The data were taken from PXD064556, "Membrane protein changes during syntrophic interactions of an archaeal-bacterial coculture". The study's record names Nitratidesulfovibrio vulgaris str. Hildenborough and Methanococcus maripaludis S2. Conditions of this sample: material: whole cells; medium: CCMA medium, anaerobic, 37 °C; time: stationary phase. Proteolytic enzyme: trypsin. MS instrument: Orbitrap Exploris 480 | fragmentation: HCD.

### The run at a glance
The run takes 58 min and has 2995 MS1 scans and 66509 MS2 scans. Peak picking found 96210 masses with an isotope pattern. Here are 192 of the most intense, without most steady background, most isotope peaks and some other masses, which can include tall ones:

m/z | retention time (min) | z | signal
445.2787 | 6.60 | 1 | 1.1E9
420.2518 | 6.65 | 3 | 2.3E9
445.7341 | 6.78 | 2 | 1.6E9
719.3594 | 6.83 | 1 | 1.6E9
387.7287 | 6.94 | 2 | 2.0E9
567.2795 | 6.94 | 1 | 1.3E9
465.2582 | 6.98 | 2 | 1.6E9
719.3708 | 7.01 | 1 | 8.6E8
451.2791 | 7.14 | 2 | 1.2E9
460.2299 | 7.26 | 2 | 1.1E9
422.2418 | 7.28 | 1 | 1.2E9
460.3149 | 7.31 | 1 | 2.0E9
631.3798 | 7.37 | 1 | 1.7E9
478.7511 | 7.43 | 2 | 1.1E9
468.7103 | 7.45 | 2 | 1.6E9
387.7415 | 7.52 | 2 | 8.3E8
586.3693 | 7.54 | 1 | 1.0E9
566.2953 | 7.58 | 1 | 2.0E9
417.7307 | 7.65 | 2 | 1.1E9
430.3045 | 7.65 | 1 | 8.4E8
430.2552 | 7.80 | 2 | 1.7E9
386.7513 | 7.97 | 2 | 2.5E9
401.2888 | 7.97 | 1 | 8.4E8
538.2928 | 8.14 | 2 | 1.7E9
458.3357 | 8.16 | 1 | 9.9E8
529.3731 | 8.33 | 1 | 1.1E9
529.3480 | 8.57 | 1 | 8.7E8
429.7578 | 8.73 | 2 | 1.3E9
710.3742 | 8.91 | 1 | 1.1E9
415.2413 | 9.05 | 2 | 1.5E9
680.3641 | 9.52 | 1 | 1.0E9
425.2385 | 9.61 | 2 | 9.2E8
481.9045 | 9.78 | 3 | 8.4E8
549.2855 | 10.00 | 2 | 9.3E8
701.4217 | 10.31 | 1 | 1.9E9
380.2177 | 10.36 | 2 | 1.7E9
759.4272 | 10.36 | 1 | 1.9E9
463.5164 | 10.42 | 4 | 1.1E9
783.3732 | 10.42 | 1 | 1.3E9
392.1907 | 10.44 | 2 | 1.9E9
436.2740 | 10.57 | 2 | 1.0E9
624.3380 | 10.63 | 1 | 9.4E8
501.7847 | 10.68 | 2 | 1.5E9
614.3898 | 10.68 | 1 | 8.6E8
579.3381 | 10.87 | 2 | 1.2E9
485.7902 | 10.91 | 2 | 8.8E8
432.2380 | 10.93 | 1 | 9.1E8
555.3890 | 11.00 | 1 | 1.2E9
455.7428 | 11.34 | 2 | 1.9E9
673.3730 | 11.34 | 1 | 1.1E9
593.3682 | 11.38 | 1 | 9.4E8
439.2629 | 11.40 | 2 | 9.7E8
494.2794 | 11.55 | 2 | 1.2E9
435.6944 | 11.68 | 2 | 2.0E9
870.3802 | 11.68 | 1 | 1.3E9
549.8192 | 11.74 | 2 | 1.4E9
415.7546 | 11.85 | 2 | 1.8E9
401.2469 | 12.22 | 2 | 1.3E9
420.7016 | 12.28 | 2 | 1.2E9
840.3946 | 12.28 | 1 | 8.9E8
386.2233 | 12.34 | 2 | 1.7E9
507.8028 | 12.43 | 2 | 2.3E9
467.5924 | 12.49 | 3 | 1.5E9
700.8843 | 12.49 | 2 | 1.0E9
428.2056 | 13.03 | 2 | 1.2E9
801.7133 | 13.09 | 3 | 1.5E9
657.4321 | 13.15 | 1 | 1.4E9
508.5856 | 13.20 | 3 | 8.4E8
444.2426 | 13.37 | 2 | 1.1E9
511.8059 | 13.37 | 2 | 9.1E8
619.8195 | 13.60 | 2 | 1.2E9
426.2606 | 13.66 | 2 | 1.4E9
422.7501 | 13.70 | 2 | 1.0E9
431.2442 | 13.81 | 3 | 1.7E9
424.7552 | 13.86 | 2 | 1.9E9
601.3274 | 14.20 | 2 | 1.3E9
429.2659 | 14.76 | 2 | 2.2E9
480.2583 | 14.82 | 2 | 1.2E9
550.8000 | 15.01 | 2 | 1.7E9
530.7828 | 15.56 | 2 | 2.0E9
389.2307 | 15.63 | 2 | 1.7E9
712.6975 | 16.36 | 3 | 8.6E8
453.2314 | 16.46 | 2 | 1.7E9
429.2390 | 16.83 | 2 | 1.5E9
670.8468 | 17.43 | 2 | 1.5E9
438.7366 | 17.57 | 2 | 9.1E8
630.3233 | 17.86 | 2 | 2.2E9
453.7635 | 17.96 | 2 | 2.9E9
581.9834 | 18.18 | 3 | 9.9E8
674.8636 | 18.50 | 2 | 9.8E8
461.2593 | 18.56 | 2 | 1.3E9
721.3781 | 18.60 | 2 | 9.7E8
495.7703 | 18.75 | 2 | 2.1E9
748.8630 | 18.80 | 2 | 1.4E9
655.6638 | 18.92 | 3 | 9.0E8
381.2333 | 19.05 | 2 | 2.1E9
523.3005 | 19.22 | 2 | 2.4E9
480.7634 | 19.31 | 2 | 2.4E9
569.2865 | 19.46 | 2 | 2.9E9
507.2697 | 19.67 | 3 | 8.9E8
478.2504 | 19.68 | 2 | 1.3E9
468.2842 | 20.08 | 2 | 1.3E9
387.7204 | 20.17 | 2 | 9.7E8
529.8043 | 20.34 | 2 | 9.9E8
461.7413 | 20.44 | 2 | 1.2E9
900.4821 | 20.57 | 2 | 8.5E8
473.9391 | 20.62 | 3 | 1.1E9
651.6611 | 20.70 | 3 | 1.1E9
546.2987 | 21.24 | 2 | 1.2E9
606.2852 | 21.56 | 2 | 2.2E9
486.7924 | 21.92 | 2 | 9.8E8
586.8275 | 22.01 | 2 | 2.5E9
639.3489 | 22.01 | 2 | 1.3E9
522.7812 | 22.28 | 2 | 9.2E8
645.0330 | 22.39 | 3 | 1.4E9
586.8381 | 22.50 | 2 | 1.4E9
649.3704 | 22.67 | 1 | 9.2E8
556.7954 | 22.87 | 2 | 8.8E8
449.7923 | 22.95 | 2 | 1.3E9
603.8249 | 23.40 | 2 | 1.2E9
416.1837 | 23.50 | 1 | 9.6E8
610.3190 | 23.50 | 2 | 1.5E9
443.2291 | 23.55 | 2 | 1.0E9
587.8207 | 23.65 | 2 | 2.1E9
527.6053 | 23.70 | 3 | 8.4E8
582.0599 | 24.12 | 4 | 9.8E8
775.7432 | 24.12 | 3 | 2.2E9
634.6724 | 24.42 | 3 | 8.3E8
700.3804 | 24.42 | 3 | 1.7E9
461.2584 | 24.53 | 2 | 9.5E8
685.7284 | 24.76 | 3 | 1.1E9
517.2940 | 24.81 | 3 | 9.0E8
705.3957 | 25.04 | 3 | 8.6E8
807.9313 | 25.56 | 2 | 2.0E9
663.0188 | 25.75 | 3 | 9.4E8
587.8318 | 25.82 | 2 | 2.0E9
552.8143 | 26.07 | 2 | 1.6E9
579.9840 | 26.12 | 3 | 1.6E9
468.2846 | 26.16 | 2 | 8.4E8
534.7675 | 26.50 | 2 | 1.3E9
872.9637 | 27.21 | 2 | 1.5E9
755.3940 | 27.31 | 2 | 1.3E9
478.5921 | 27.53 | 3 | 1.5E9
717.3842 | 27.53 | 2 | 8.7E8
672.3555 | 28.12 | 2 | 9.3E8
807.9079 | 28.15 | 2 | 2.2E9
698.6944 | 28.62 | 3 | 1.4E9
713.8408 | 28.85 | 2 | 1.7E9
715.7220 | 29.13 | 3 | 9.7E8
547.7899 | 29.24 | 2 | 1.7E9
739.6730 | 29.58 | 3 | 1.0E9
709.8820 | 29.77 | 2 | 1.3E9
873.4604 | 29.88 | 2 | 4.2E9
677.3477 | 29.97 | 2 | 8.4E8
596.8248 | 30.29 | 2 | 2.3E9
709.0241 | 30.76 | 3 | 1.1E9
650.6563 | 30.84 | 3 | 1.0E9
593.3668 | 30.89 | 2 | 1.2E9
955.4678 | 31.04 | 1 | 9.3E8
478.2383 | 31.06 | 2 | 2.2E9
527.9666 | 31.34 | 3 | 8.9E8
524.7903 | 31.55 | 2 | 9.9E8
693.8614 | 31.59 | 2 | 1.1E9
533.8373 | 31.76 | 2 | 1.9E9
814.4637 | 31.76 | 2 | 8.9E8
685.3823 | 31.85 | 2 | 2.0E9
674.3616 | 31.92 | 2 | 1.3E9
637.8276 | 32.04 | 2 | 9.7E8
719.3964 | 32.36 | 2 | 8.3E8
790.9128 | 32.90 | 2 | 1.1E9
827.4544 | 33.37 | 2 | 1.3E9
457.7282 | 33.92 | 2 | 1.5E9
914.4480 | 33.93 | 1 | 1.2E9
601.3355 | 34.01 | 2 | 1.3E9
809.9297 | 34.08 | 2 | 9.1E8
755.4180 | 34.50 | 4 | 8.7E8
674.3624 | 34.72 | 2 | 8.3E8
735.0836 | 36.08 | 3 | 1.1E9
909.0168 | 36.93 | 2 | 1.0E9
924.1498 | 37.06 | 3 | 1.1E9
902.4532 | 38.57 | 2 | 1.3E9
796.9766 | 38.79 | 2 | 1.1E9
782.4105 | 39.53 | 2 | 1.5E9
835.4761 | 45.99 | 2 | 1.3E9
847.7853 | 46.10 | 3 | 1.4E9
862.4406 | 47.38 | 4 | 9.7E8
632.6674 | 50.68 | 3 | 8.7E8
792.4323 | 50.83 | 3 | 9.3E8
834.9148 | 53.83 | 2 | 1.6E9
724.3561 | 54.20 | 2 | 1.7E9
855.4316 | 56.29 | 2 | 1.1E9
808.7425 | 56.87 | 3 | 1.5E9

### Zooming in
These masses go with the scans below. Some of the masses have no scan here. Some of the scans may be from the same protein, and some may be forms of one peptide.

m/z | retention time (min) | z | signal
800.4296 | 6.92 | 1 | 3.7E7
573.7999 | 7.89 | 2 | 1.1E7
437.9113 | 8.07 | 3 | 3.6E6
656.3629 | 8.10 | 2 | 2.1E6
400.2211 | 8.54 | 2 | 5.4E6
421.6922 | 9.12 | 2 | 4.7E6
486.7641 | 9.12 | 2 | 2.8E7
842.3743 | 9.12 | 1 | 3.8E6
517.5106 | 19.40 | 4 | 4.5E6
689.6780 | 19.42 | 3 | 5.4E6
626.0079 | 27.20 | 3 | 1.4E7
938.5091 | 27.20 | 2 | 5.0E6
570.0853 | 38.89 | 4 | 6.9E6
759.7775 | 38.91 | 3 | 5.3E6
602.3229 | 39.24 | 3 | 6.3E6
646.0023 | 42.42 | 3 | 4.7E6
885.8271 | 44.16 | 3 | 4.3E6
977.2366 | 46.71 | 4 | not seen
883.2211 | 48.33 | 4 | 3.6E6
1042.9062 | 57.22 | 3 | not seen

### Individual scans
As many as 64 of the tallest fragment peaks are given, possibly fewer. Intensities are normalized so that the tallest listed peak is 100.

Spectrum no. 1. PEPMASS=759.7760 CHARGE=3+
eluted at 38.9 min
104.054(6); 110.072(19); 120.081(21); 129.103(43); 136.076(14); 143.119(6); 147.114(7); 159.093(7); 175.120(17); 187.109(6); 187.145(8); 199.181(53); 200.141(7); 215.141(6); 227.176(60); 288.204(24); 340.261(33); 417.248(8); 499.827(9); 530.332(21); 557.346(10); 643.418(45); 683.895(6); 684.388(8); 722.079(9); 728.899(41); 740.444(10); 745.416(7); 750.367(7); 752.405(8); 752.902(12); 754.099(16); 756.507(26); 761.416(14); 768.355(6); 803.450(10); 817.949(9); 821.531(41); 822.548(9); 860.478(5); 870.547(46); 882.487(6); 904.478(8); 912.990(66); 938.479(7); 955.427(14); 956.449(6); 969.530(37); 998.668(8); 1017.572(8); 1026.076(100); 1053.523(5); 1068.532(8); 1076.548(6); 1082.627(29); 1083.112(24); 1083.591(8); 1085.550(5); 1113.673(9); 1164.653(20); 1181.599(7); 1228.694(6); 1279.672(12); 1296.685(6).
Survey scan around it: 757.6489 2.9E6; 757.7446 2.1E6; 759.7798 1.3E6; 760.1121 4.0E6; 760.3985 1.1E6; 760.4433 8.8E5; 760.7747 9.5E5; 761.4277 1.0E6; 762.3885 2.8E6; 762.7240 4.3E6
Assignments: 175.120 y1 +R | 288.204 y2 +I | 417.248 y3 +E | 530.332 y4 +L | 643.418 y5 +L | 756.507 y6 +I | 870.547 y7 +N | 499.827 y8++ +K | 1113.673 y9 +D | 557.346 y9++ | 1228.694 y10 +D | 728.899 y12++ +PM | 912.990 y15++ +PRD | 969.530 y16++ +L | 1026.076 y17++ +L | 684.388 y17+++ | 1082.627 y18++ +L | 722.079 y18+++ | 227.176 b2 +IL | 340.261 b3 +L | 821.531 b7 | 1164.653 b10 +PMD | 1279.672 b11 +D | 761.416 b13++ +KN | 817.949 b14++ +I | 904.478 y15-NH3++ | 1017.572 y17-NH3++ | 752.405 b13-H2O++ | 752.902 b13-NH3++ | 199.181 a2 | 754.099 prec-NH3+++ | 104.054 M immonium
Ranked matches:
- ILLLPRDPMDDKNILLEIR	99%

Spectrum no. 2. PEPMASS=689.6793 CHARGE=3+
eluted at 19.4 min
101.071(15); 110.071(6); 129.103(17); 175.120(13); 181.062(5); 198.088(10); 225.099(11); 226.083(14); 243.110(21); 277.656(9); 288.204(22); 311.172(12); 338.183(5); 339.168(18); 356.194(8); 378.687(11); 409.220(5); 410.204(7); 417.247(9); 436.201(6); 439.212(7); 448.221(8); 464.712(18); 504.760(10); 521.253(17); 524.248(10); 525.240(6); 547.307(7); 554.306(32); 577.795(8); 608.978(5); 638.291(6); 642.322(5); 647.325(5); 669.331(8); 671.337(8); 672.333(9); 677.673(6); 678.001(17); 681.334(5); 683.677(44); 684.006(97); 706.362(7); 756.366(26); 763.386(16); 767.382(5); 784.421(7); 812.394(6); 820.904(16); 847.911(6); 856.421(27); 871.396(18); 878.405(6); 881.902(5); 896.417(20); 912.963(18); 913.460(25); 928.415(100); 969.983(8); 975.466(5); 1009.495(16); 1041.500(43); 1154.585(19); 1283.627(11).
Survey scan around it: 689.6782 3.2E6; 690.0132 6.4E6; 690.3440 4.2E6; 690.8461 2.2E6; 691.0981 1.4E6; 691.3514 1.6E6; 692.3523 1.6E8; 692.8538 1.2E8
Assignments: 175.120 y1 +R | 288.204 y2 +I | 417.247 y3 +E | 554.306 y4 +H | 277.656 y4++ | 669.331 y5 +D | 756.366 y6 +S | 378.687 y6++ | 871.396 y7 +D | 436.201 y7++ | 928.415 y8 +G | 464.712 y8++ | 1041.500 y9 +L | 521.253 y9++ | 1154.585 y10 +L | 577.795 y10++ | 1283.627 y11 +E | 642.322 y11++ | 706.362 y12++ +K | 763.386 y13++ +N | 820.904 y14++ +D | 856.421 y15++ +A | 912.963 y16++ +L | 608.978 y16+++ | 969.983 y17++ +N | 243.110 b2 +QN | 356.194 b3 +L | 812.394 y14-NH3++ | 847.911 y15-NH3++ | 225.099 b2-H2O | 226.083 b2-NH3 | 338.183 b3-H2O | 339.168 b3-NH3 | 409.220 b4-H2O | 410.204 b4-NH3 | 524.248 b5-H2O | 638.291 b6-H2O | 896.417 b8-NH3 | 448.221 b8-H2O++ | 1009.495 b9-NH3 | 504.760 b9-H2O++ | 647.325 b12-H2O++ | 881.902 b16-NH3++ | 101.071 a1 | 683.677 prec-H2O+++ | 684.006 prec-NH3+++ | 110.071 H immonium | 913.460 y16++ iso1
Ranked matches:
- QNLADNKELLGDSDHEIR	99%

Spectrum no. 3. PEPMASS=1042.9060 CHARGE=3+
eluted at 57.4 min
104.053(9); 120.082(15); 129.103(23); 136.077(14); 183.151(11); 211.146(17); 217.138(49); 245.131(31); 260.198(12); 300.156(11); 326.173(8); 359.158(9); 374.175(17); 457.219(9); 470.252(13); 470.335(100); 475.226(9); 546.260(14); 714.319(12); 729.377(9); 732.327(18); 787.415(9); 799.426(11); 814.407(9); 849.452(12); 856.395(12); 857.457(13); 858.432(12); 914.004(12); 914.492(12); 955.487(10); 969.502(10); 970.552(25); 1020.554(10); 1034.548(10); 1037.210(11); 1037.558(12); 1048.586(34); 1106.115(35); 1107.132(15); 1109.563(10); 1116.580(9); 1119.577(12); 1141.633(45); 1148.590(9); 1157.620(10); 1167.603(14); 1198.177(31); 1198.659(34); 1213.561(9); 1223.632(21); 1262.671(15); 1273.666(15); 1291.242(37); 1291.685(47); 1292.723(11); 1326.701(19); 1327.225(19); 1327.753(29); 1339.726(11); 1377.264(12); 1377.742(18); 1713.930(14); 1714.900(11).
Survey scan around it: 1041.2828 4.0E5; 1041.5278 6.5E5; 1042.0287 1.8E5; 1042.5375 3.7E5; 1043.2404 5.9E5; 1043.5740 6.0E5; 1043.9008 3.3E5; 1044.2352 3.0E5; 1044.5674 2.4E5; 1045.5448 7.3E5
Assignments: none
Ranked matches: none found

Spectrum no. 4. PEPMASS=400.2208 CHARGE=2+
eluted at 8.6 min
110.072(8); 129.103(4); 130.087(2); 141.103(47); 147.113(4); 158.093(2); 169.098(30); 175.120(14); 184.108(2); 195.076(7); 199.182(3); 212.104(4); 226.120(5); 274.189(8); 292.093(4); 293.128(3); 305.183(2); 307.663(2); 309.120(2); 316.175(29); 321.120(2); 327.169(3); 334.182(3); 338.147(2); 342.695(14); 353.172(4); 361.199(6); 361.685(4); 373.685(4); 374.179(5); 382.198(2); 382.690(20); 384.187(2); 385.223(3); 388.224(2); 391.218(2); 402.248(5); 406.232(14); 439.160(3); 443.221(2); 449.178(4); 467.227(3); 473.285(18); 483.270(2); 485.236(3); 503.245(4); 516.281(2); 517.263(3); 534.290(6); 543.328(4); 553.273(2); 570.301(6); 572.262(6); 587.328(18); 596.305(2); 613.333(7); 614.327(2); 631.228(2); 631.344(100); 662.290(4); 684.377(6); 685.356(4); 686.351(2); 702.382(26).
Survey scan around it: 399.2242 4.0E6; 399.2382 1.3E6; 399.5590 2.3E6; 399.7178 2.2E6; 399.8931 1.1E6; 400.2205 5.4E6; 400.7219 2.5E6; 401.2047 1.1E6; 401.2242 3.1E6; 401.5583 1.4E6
Assignments: none
Ranked matches: not identified

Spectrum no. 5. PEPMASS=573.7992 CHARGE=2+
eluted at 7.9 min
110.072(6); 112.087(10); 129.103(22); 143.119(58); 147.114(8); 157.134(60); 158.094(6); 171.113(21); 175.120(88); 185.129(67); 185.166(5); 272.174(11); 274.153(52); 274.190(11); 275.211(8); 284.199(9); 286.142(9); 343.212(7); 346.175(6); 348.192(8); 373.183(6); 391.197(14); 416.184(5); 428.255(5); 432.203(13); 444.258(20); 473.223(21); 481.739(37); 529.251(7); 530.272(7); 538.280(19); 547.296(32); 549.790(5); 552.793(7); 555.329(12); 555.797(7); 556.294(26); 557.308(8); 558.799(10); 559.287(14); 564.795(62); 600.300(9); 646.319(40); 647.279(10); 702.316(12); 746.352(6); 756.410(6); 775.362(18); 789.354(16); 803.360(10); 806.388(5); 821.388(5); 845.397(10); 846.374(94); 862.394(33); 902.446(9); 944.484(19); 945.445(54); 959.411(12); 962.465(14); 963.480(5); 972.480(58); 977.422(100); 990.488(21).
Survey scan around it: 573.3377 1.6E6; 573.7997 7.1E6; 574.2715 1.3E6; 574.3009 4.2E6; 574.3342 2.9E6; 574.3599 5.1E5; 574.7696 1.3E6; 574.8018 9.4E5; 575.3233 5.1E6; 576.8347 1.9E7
Assignments: 175.120 y1 +R | 391.197 y3 +SE | 547.296 y4 +R | 806.388 y7 +SGD | 432.203 y8++ +G | 962.465 y9 +V | 481.739 y9++ | 538.280 y10++ +L | 185.129 b2 +AL | 284.199 b3 +V | 428.255 b5 +GS | 600.300 b7 +GD | 756.410 b8 +R | 972.480 b10 +SE | 158.094 y1-NH3 | 373.183 y3-H2O | 530.272 y4-NH3 | 702.316 y6-NH3 | 789.354 y7-NH3 | 845.397 y8-H2O | 846.374 y8-NH3 | 945.445 y9-NH3 | 473.223 y9-NH3++ | 157.134 a2 | 944.484 a10 | 564.795 prec-H2O++ | 112.087 R-NH3 immonium
Ranked matches:
- ALVGSGDRSER	99%
Further peaks fit a co-eluting peptide: AVDSESDTAPR, charge 2, m/z 574.27; its peaks: 171.113 b2 | 272.174 y2 | 286.142 b3 | 343.212 y3 | 444.258 y4 | 559.287 y5 | 646.319 y6 | 775.362 y7 | 862.394 y8 | 977.422 y9

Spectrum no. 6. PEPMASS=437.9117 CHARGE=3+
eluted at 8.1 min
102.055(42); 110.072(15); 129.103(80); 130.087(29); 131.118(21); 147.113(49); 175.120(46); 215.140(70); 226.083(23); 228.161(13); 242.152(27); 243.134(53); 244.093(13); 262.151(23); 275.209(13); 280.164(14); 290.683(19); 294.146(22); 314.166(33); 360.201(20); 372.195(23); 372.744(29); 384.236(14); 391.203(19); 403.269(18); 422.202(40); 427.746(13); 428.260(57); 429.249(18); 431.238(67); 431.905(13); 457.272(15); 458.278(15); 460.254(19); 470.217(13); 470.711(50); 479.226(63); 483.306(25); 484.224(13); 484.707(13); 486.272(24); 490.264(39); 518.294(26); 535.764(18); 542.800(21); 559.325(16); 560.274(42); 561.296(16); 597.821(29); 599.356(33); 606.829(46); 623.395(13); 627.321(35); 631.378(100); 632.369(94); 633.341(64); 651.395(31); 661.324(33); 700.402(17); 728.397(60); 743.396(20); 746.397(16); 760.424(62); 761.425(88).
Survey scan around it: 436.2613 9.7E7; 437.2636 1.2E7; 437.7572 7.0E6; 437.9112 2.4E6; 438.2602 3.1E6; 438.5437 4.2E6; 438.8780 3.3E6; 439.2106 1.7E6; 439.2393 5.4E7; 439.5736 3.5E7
Assignments: 175.120 y1 +R | 360.201 y3 +QG | 431.238 y4 +A | 560.274 y5 +E | 661.324 y6 +T | 542.800 y10++ | 606.829 y11++ +Q | 384.236 b3 +VQR | 483.306 b4 +V | 242.152 b4++ | 290.683 b5++ +P | 651.395 b6 +A | 597.821 y11-H2O++ | 431.905 prec-H2O+++ | 102.055 E immonium
Ranked matches:
- VQRVPATEAQGR	99%

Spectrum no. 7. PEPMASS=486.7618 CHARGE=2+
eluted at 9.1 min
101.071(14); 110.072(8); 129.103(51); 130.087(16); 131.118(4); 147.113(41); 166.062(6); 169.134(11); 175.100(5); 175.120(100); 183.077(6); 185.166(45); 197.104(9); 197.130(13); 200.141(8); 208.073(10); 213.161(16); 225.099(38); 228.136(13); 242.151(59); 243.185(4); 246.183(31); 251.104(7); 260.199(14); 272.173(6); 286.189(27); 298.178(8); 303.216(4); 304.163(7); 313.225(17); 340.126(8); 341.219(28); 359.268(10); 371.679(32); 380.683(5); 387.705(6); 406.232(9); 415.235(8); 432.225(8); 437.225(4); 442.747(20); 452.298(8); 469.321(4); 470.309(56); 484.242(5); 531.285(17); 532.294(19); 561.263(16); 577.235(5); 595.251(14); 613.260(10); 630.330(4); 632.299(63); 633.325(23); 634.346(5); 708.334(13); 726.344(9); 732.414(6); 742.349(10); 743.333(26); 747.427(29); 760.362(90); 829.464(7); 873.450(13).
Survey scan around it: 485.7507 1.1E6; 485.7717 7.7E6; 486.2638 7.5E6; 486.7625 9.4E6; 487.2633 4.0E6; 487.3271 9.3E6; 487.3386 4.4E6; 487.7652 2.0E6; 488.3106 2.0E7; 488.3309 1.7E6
Assignments: 175.120 y1 +R | 304.163 y2 +E | 432.225 y3 +Q | 561.263 y4 +E | 632.299 y5 +A | 760.362 y6 +Q | 380.683 y6++ | 873.450 y7 +L | 437.225 y7++ | 213.161 b2 +VL | 341.219 b3 +Q | 742.349 y6-H2O | 743.333 y6-NH3 | 371.679 y6-H2O++ | 185.166 a2 | 313.225 a3 | 242.151 int LQ | 101.071 Q immonium
Ranked matches:
- VLQAEQER	99%
Further peaks fit a co-eluting peptide: SHDATTLVK, charge 2, m/z 486.26; its peaks: 147.113 y1 | 225.099 b2 | 246.183 y2 | 340.126 b3 | 359.268 y3 | 613.260 b6 | 726.344 b7 | 747.427 y7

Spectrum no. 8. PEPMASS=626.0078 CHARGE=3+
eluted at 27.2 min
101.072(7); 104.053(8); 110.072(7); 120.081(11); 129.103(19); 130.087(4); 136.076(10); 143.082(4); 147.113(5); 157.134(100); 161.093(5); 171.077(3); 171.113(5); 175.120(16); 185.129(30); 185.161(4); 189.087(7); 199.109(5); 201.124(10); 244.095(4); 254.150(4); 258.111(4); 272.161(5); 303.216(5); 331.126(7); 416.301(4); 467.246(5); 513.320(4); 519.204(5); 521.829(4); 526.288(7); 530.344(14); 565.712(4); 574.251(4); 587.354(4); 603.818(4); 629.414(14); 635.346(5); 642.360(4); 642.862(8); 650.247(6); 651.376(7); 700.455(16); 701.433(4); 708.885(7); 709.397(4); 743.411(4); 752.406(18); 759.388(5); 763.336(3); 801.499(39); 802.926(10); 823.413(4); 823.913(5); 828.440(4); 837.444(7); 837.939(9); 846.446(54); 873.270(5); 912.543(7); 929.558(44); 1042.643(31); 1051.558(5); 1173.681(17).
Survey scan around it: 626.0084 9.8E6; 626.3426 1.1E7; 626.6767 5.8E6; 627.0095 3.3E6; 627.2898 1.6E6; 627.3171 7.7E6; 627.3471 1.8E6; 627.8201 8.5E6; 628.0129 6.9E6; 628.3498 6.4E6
Assignments: 175.120 y1 +R | 303.216 y2 +K | 416.301 y3 +L | 530.344 y4 +N | 629.414 y5 +V | 700.455 y6 +A | 801.499 y7 +T | 929.558 y8 +Q | 1042.643 y9 +L | 521.829 y9++ | 1173.681 y10 +M | 651.376 y11++ +Q | 708.885 y12++ +D | 752.406 y13++ +S | 802.926 y14++ +T | 846.446 y15++ +S | 185.129 b2 +AI | 272.161 b3 +S | 513.320 y4-NH3 | 642.862 y11-NH3++ | 837.444 y15-H2O++ | 837.939 y15-NH3++ | 254.150 b3-H2O | 157.134 a2 | 161.093 int ST-CO | 171.077 int ST-H2O | 171.113 int AV | 189.087 int ST | 201.124 int IS | 244.095 int DQ | 331.126 int SDQ | 101.072 Q immonium | 104.053 M immonium
Ranked matches:
- AISTSDQMLQTAVNLKR	99%

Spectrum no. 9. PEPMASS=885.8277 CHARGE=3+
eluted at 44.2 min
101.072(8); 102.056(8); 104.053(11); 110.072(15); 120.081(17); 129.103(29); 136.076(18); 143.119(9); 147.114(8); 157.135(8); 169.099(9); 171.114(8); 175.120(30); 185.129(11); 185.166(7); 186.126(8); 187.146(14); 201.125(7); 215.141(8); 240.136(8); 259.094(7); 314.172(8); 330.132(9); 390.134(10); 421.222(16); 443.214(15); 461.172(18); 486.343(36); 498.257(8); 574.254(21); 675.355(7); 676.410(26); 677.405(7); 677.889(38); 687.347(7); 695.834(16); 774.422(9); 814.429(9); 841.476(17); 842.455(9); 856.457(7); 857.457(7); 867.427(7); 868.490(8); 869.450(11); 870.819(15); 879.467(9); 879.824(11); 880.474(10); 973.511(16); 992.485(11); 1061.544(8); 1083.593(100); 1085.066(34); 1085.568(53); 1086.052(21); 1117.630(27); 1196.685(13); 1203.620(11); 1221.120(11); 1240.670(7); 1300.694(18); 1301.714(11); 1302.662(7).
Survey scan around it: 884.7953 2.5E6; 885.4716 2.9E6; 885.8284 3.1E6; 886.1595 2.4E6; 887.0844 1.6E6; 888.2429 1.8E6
Assignments: 175.120 y1 +R | 486.343 y4 +LVV | 677.889 y13++ | 841.476 y16++ +LVD | 1117.630 y21++ | 421.222 b3 +TYR | 973.511 b8 | 1300.694 b11 +LVD | 1085.066 b20++ | 1240.670 b23++ +LVV | 879.824 prec-NH3+++ | 443.214 int DLVD | 104.053 M immonium | 136.076 Y immonium | 1085.568 b20++ iso1
Ranked matches:
- TYRPLLNDLVDMAAGRAPVDLVVR isolated at M+1	60%
- something unlisted	40%

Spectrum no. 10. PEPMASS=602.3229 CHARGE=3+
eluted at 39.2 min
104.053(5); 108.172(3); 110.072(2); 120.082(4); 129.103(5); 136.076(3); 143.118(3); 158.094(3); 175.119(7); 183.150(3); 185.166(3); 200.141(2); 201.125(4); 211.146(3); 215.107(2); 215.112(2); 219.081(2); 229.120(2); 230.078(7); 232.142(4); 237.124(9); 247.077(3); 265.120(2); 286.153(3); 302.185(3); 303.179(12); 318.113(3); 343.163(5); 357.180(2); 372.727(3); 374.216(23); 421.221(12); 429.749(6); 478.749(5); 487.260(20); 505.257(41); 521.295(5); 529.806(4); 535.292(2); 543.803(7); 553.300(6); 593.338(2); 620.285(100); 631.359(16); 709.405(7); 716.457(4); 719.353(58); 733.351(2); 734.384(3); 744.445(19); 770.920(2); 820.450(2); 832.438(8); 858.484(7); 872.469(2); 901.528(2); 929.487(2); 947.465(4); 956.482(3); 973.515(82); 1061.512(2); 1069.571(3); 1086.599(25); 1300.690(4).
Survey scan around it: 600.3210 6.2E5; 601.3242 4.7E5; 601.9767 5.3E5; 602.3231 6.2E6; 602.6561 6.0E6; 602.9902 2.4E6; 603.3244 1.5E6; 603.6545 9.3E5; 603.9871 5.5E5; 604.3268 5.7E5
Assignments: 175.119 y1 +R | 232.142 y2 +G | 303.179 y3 +A | 374.216 y4 +A | 505.257 y5 +M | 620.285 y6 +D | 719.353 y7 +V | 832.438 y8 +L | 947.465 y9 +D | 1061.512 y10 +N | 770.920 y14++ | 265.120 b2 +TY | 421.221 b3 +R | 631.359 b5 +PL | 744.445 b6 +L | 372.727 b6++ | 858.484 b7 +N | 429.749 b7++ | 973.515 b8 +D | 487.260 b8++ | 1086.599 b9 +L | 543.803 b9++ | 593.338 b10++ +V | 1300.690 b11 +D | 158.094 y1-NH3 | 215.112 y2-NH3 | 286.153 y3-NH3 | 956.482 b8-NH3 | 478.749 b8-NH3++ | 1069.571 b9-NH3 | 535.292 b9-NH3++ | 237.124 a2 | 183.150 int PL-CO | 201.125 int DL-CO | 211.146 int PL | 219.081 int DM-CO | 229.120 int DL | 230.078 int ND | 247.077 int DM | 318.113 int DMA | 343.163 int LND | 553.300 int PLLND | 104.053 M immonium | 136.076 Y immonium
Ranked matches:
- TYRPLLNDLVDMAAGR	99%

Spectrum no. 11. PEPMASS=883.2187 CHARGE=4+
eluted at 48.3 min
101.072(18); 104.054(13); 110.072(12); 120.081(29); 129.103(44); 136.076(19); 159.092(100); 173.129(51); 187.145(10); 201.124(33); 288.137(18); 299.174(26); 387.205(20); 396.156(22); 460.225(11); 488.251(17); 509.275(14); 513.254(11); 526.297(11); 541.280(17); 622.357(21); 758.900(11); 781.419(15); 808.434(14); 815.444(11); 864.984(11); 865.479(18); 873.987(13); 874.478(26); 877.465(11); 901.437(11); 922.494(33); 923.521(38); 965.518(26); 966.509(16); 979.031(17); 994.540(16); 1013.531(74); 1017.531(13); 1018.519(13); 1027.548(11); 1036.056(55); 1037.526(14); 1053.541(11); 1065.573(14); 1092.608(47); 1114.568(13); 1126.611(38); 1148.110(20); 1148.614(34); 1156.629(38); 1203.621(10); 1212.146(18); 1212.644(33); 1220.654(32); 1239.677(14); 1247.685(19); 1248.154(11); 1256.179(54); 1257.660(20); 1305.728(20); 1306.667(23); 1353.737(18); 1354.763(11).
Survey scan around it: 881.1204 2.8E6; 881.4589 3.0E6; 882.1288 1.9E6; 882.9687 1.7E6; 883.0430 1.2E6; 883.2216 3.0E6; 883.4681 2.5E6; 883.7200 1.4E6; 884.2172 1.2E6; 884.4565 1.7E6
Assignments: 781.419 y7 | 994.540 y9 +NV | 1065.573 y10 +A | 758.900 y14++ | 815.444 y15++ +I | 864.984 y16++ +V | 922.494 y17++ +D | 979.031 y18++ +I | 1036.056 y19++ +N | 1092.608 y20++ +L | 1156.629 y21++ +Q | 1220.654 y22++ +Q | 1256.179 y23++ +A | 1305.728 y24++ +V | 201.124 b2 +SL | 387.205 b3 +W | 488.251 b4 +T | 1018.519 b10 | 129.103 y1-H2O | 1027.548 y19-NH3++ | 1148.110 y21-NH3++ | 1212.146 y22-NH3++ | 541.280 b5-H2O | 901.437 b9-H2O | 173.129 a2 | 288.137 int WT | 299.174 int VAQ | 101.072 Q immonium | 104.054 M immonium | 110.072 H immonium | 120.081 F immonium | 159.092 W immonium | 865.479 y16++ iso1 | 1148.614 y21-NH3++ iso1 | 1212.644 y22-NH3++ iso1
Ranked matches:
- SLWTAATGMVAQQLNIDVISHNLANVNTSGFKK isolated at M+1	99%

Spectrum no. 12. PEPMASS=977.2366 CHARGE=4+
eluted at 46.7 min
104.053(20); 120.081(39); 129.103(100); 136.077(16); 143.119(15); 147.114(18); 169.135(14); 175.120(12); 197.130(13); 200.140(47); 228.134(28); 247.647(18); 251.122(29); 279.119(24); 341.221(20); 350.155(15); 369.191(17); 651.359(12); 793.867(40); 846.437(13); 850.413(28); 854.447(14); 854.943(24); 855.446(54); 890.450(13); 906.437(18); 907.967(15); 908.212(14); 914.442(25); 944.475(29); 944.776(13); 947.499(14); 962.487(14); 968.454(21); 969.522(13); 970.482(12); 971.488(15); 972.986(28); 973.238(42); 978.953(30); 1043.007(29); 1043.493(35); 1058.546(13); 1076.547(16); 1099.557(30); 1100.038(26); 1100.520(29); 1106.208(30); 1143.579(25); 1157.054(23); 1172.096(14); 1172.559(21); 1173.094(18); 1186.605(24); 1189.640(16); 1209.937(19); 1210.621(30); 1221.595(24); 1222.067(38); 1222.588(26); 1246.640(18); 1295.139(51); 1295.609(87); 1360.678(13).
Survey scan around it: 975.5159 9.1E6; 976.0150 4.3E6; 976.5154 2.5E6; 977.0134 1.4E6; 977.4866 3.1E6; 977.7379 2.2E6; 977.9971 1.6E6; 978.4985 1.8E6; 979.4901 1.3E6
Assignments: 175.120 y1 +R | 247.647 y3++ +RY | 369.191 y5++ +QD | 793.867 y13++ | 850.413 y14++ +L | 914.442 y15++ +Q | 1043.007 y17++ +EQ | 1157.054 y19++ +DL | 906.437 y22+++ +KFE | 1143.579 y28+++ | 1209.937 y30+++ +AK | 944.475 y31++++ +F | 279.119 b2 +MF | 350.155 b3 +A | 947.499 b8 | 1076.547 b9 +E | 1189.640 b10 +L | 854.943 b14++ | 1058.546 b9-H2O | 846.437 b14-NH3++ | 251.122 a2 | 972.986 prec-NH3++++ | 104.053 M immonium | 120.081 F immonium | 136.077 Y immonium | 973.238 prec-NH3++++ iso1
Ranked matches:
- MFAKLENLELKFEDLEQQLSSAEVFNDQDRYR	90%

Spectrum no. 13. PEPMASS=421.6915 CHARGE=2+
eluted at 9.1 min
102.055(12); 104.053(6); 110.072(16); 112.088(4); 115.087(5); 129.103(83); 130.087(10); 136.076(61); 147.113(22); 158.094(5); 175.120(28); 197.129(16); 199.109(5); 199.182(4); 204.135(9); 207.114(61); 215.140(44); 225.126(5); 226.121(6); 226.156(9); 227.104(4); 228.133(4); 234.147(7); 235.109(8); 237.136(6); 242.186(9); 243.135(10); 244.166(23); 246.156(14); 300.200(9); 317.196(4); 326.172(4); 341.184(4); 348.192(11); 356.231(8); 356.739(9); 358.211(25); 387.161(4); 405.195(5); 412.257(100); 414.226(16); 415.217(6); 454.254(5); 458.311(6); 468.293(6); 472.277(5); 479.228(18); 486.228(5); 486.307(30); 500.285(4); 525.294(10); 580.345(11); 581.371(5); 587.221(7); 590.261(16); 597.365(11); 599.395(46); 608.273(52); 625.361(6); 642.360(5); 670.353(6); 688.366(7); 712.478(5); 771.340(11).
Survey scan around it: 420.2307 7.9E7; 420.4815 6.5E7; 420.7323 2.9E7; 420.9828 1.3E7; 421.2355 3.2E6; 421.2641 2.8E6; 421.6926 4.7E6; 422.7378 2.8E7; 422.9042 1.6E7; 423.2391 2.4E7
Assignments: 147.113 y1 +K | 234.147 y2 +S | 348.192 y3 +N | 479.228 y4 +M | 608.273 y5 +E | 771.340 y6 +Y | 235.109 b2 +AY | 129.103 y1-H2O | 130.087 y1-NH3 | 590.261 y5-H2O | 207.114 a2 | 102.055 E immonium | 104.053 M immonium | 136.076 Y immonium
Ranked matches:
- AYEMNSK	99%

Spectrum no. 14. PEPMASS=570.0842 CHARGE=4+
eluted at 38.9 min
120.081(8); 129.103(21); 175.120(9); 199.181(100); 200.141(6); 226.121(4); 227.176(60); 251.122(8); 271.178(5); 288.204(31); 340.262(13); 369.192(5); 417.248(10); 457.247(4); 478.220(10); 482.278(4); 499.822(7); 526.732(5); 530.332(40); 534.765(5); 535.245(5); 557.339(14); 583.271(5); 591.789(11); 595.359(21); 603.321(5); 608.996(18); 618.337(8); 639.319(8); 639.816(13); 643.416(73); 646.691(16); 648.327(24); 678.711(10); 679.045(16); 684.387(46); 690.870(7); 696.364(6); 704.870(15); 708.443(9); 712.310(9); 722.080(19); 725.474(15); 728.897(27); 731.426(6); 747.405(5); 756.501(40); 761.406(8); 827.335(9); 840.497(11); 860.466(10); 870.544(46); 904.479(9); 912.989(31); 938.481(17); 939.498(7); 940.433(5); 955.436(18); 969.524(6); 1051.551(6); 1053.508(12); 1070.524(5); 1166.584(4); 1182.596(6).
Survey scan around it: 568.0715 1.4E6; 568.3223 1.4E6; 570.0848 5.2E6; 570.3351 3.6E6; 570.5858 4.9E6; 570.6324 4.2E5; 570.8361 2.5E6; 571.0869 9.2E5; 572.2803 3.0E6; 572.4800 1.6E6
The same neutral mass as scan 1, in a different charge state and at about the same time. The peaks in common include that scan's y7, y8++, y9++, y12++, y15++, y16++, y17+++ and y18+++.
Assignments: 175.120 y1 +R | 288.204 y2 +I | 417.248 y3 +E | 530.332 y4 +L | 643.416 y5 +L | 756.501 y6 +I | 870.544 y7 +N | 499.822 y8++ +K | 557.339 y9++ +D | 728.897 y12++ +PMD | 912.989 y15++ +PRD | 608.996 y15+++ | 969.524 y16++ +L | 646.691 y16+++ | 684.387 y17+++ +L | 722.080 y18+++ +L | 227.176 b2 +IL | 340.262 b3 +L | 761.406 b13++ | 271.178 y2-NH3 | 904.479 y15-NH3++ | 199.181 a2 | 369.192 int PRD | 482.278 int LPRD | 712.310 int PRDPMD
Ranked matches:
- ILLLPRDPMDDKNILLEIR	99%

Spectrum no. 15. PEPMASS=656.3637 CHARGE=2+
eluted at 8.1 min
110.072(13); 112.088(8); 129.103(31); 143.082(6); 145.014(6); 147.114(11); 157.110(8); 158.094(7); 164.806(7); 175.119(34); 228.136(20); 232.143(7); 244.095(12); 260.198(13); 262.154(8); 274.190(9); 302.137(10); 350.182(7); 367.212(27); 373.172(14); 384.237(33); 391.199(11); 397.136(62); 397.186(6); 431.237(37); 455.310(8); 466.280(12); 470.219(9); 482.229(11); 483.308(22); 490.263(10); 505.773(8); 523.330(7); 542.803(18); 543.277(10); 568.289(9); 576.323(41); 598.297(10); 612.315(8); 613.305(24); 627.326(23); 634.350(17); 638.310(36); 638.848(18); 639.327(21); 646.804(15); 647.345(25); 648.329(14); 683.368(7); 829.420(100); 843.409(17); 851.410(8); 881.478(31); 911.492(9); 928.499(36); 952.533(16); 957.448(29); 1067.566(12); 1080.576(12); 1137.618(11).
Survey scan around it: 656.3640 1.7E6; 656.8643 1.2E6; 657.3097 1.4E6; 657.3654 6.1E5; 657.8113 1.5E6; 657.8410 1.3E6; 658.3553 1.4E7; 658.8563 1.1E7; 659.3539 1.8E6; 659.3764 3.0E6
Same neutral mass as scan 6, in a different charge state and at about the same time. The peaks in common include that scan's b3, b4, y1, y4 and y10++.
Assignments: 175.119 y1 +R | 232.143 y2 +G | 431.237 y4 +AQ | 829.420 y8 | 928.499 y9 +V | 542.803 y10++ +R | 228.136 b2 +VQ | 384.237 b3 +R | 483.308 b4 +V | 881.478 b8 | 952.533 b9 +A | 1080.576 b10 +Q | 1137.618 b11 +G | 157.110 y1-H2O | 158.094 y1-NH3 | 1067.566 y10-NH3 | 367.212 b3-NH3 | 466.280 b4-NH3 | 455.310 a4 | 647.345 prec-H2O++ | 302.137 int ATE | 373.172 int ATEA | 112.088 R-NH3 immonium
Ranked matches:
- VQRVPATEAQGR	99%
Further peaks fit a co-eluting peptide: ENINSEHVESR, charge 2, m/z 657.31; its peaks: 244.095 b2 | 262.154 y2 | 391.199 y3 | 490.263 y4 | 627.326 y5 | 843.409 y7 | 957.448 y8

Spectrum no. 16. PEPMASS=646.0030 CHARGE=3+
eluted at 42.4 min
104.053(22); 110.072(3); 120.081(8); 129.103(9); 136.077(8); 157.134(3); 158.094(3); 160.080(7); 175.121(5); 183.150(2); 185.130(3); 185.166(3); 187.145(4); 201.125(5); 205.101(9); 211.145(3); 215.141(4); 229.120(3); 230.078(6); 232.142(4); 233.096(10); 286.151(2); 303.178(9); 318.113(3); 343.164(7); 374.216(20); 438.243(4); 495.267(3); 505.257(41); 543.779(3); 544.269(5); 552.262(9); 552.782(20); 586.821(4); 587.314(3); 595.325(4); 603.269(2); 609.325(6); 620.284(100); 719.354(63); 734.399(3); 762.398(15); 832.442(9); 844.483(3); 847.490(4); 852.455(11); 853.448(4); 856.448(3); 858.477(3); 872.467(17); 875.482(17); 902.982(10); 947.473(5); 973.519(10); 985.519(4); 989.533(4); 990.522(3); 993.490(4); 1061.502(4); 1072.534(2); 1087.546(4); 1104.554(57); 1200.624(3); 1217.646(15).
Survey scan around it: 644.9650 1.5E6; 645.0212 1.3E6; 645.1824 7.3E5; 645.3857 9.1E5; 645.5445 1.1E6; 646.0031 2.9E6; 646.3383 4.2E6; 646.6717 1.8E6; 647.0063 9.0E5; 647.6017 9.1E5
Against scan 10, this peptide measures about 131.04 Da heavier. Recurring here: that scan's y3, y4, y5, y6, y7, y8, y9 and y10. Moved by the same mass, divided by the ion's charge: that scan's b3 to 552.262 (b4 here), b5 to 762.398 (b6 here), b6 to 875.482 (b7 here), b6++ to 438.243 (b7++ here), b7 to 989.533 (b8 here).
Assignments: 175.121 y1 +R | 232.142 y2 +G | 303.178 y3 +A | 374.216 y4 +A | 505.257 y5 +M | 620.284 y6 +D | 719.354 y7 +V | 832.442 y8 +L | 947.473 y9 +D | 1061.502 y10 +N | 852.455 y15++ | 902.982 y16++ +T | 233.096 b2 +MT | 552.262 b4 +YR | 762.398 b6 +PL | 875.482 b7 +L | 438.243 b7++ | 989.533 b8 +N | 495.267 b8++ | 1104.554 b9 +D | 552.782 b9++ | 1217.646 b10 +L | 609.325 b10++ | 158.094 y1-NH3 | 286.151 y3-NH3 | 543.779 b9-H2O++ | 544.269 b9-NH3++ | 1200.624 b10-NH3 | 205.101 a2 | 847.490 a7 | 183.150 int PL-CO | 201.125 int DL-CO | 211.145 int PL | 229.120 int DL | 230.078 int ND | 318.113 int DMA | 343.164 int LND | 104.053 M immonium | 136.077 Y immonium
Ranked matches:
- MTYRPLLNDLVDMAAGR	99%

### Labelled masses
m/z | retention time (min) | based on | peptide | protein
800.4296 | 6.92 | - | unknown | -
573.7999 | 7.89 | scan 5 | ALVGSGDRSER | prfA
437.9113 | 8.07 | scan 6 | VQRVPATEAQGR | prfA
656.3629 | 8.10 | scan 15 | VQRVPATEAQGR | prfA
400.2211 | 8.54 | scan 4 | unknown | -
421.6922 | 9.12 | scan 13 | AYEMNSK | flgG
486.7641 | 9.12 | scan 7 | VLQAEQER | prfA
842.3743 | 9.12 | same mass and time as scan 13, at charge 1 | AYEMNSK | flgG
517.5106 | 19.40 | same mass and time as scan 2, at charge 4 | QNLADNKELLGDSDHEIR | prfA
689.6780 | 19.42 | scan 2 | QNLADNKELLGDSDHEIR | prfA
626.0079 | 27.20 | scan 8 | AISTSDQMLQTAVNLKR | flgG
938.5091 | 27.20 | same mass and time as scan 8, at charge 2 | AISTSDQMLQTAVNLKR | flgG
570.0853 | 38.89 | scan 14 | ILLLPRDPMDDKNILLEIR | prfA
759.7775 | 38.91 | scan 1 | ILLLPRDPMDDKNILLEIR | prfA
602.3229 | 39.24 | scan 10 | TYRPLLNDLVDMAAGR | ade
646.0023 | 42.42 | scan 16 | MTYRPLLNDLVDMAAGR | ade
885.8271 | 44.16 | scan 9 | TYRPLLNDLVDMAAGRAPVDLVVR isolated at M+1 (uncertain) | ade, if the peptide is right
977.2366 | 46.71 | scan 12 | MFAKLENLELKFEDLEQQLSSAEVFNDQDRYR | prfA
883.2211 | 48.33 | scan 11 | SLWTAATGMVAQQLNIDVISHNLANVNTSGFKK isolated at M+1 | flgG
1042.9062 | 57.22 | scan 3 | unknown | -

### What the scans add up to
- Scans 1, 2, 5, 6, 7, 12, 14 and 15: 6 peptides of Peptide chain release factor 1 (prfA, Q727E1, Nitratidesulfovibrio vulgaris). These scans cover residues 1-32, 56-73, 96-114, 182-193, 275-282 and 293-303 of its 357 residues.
- Scans 8, 11 and 13: 3 peptides of Flagellar basal-body rod protein FlgG (flgG, Q72EQ6, Nitratidesulfovibrio vulgaris). These scans cover residues 4-36 and 237-260 of its 260 residues.
- Scans 10 and 16: 2 peptides of Adenine deaminase (ade, Q72EX7, Nitratidesulfovibrio vulgaris). These scans cover residues 1-17 of its 575 residues. Scan 9 may belong here too.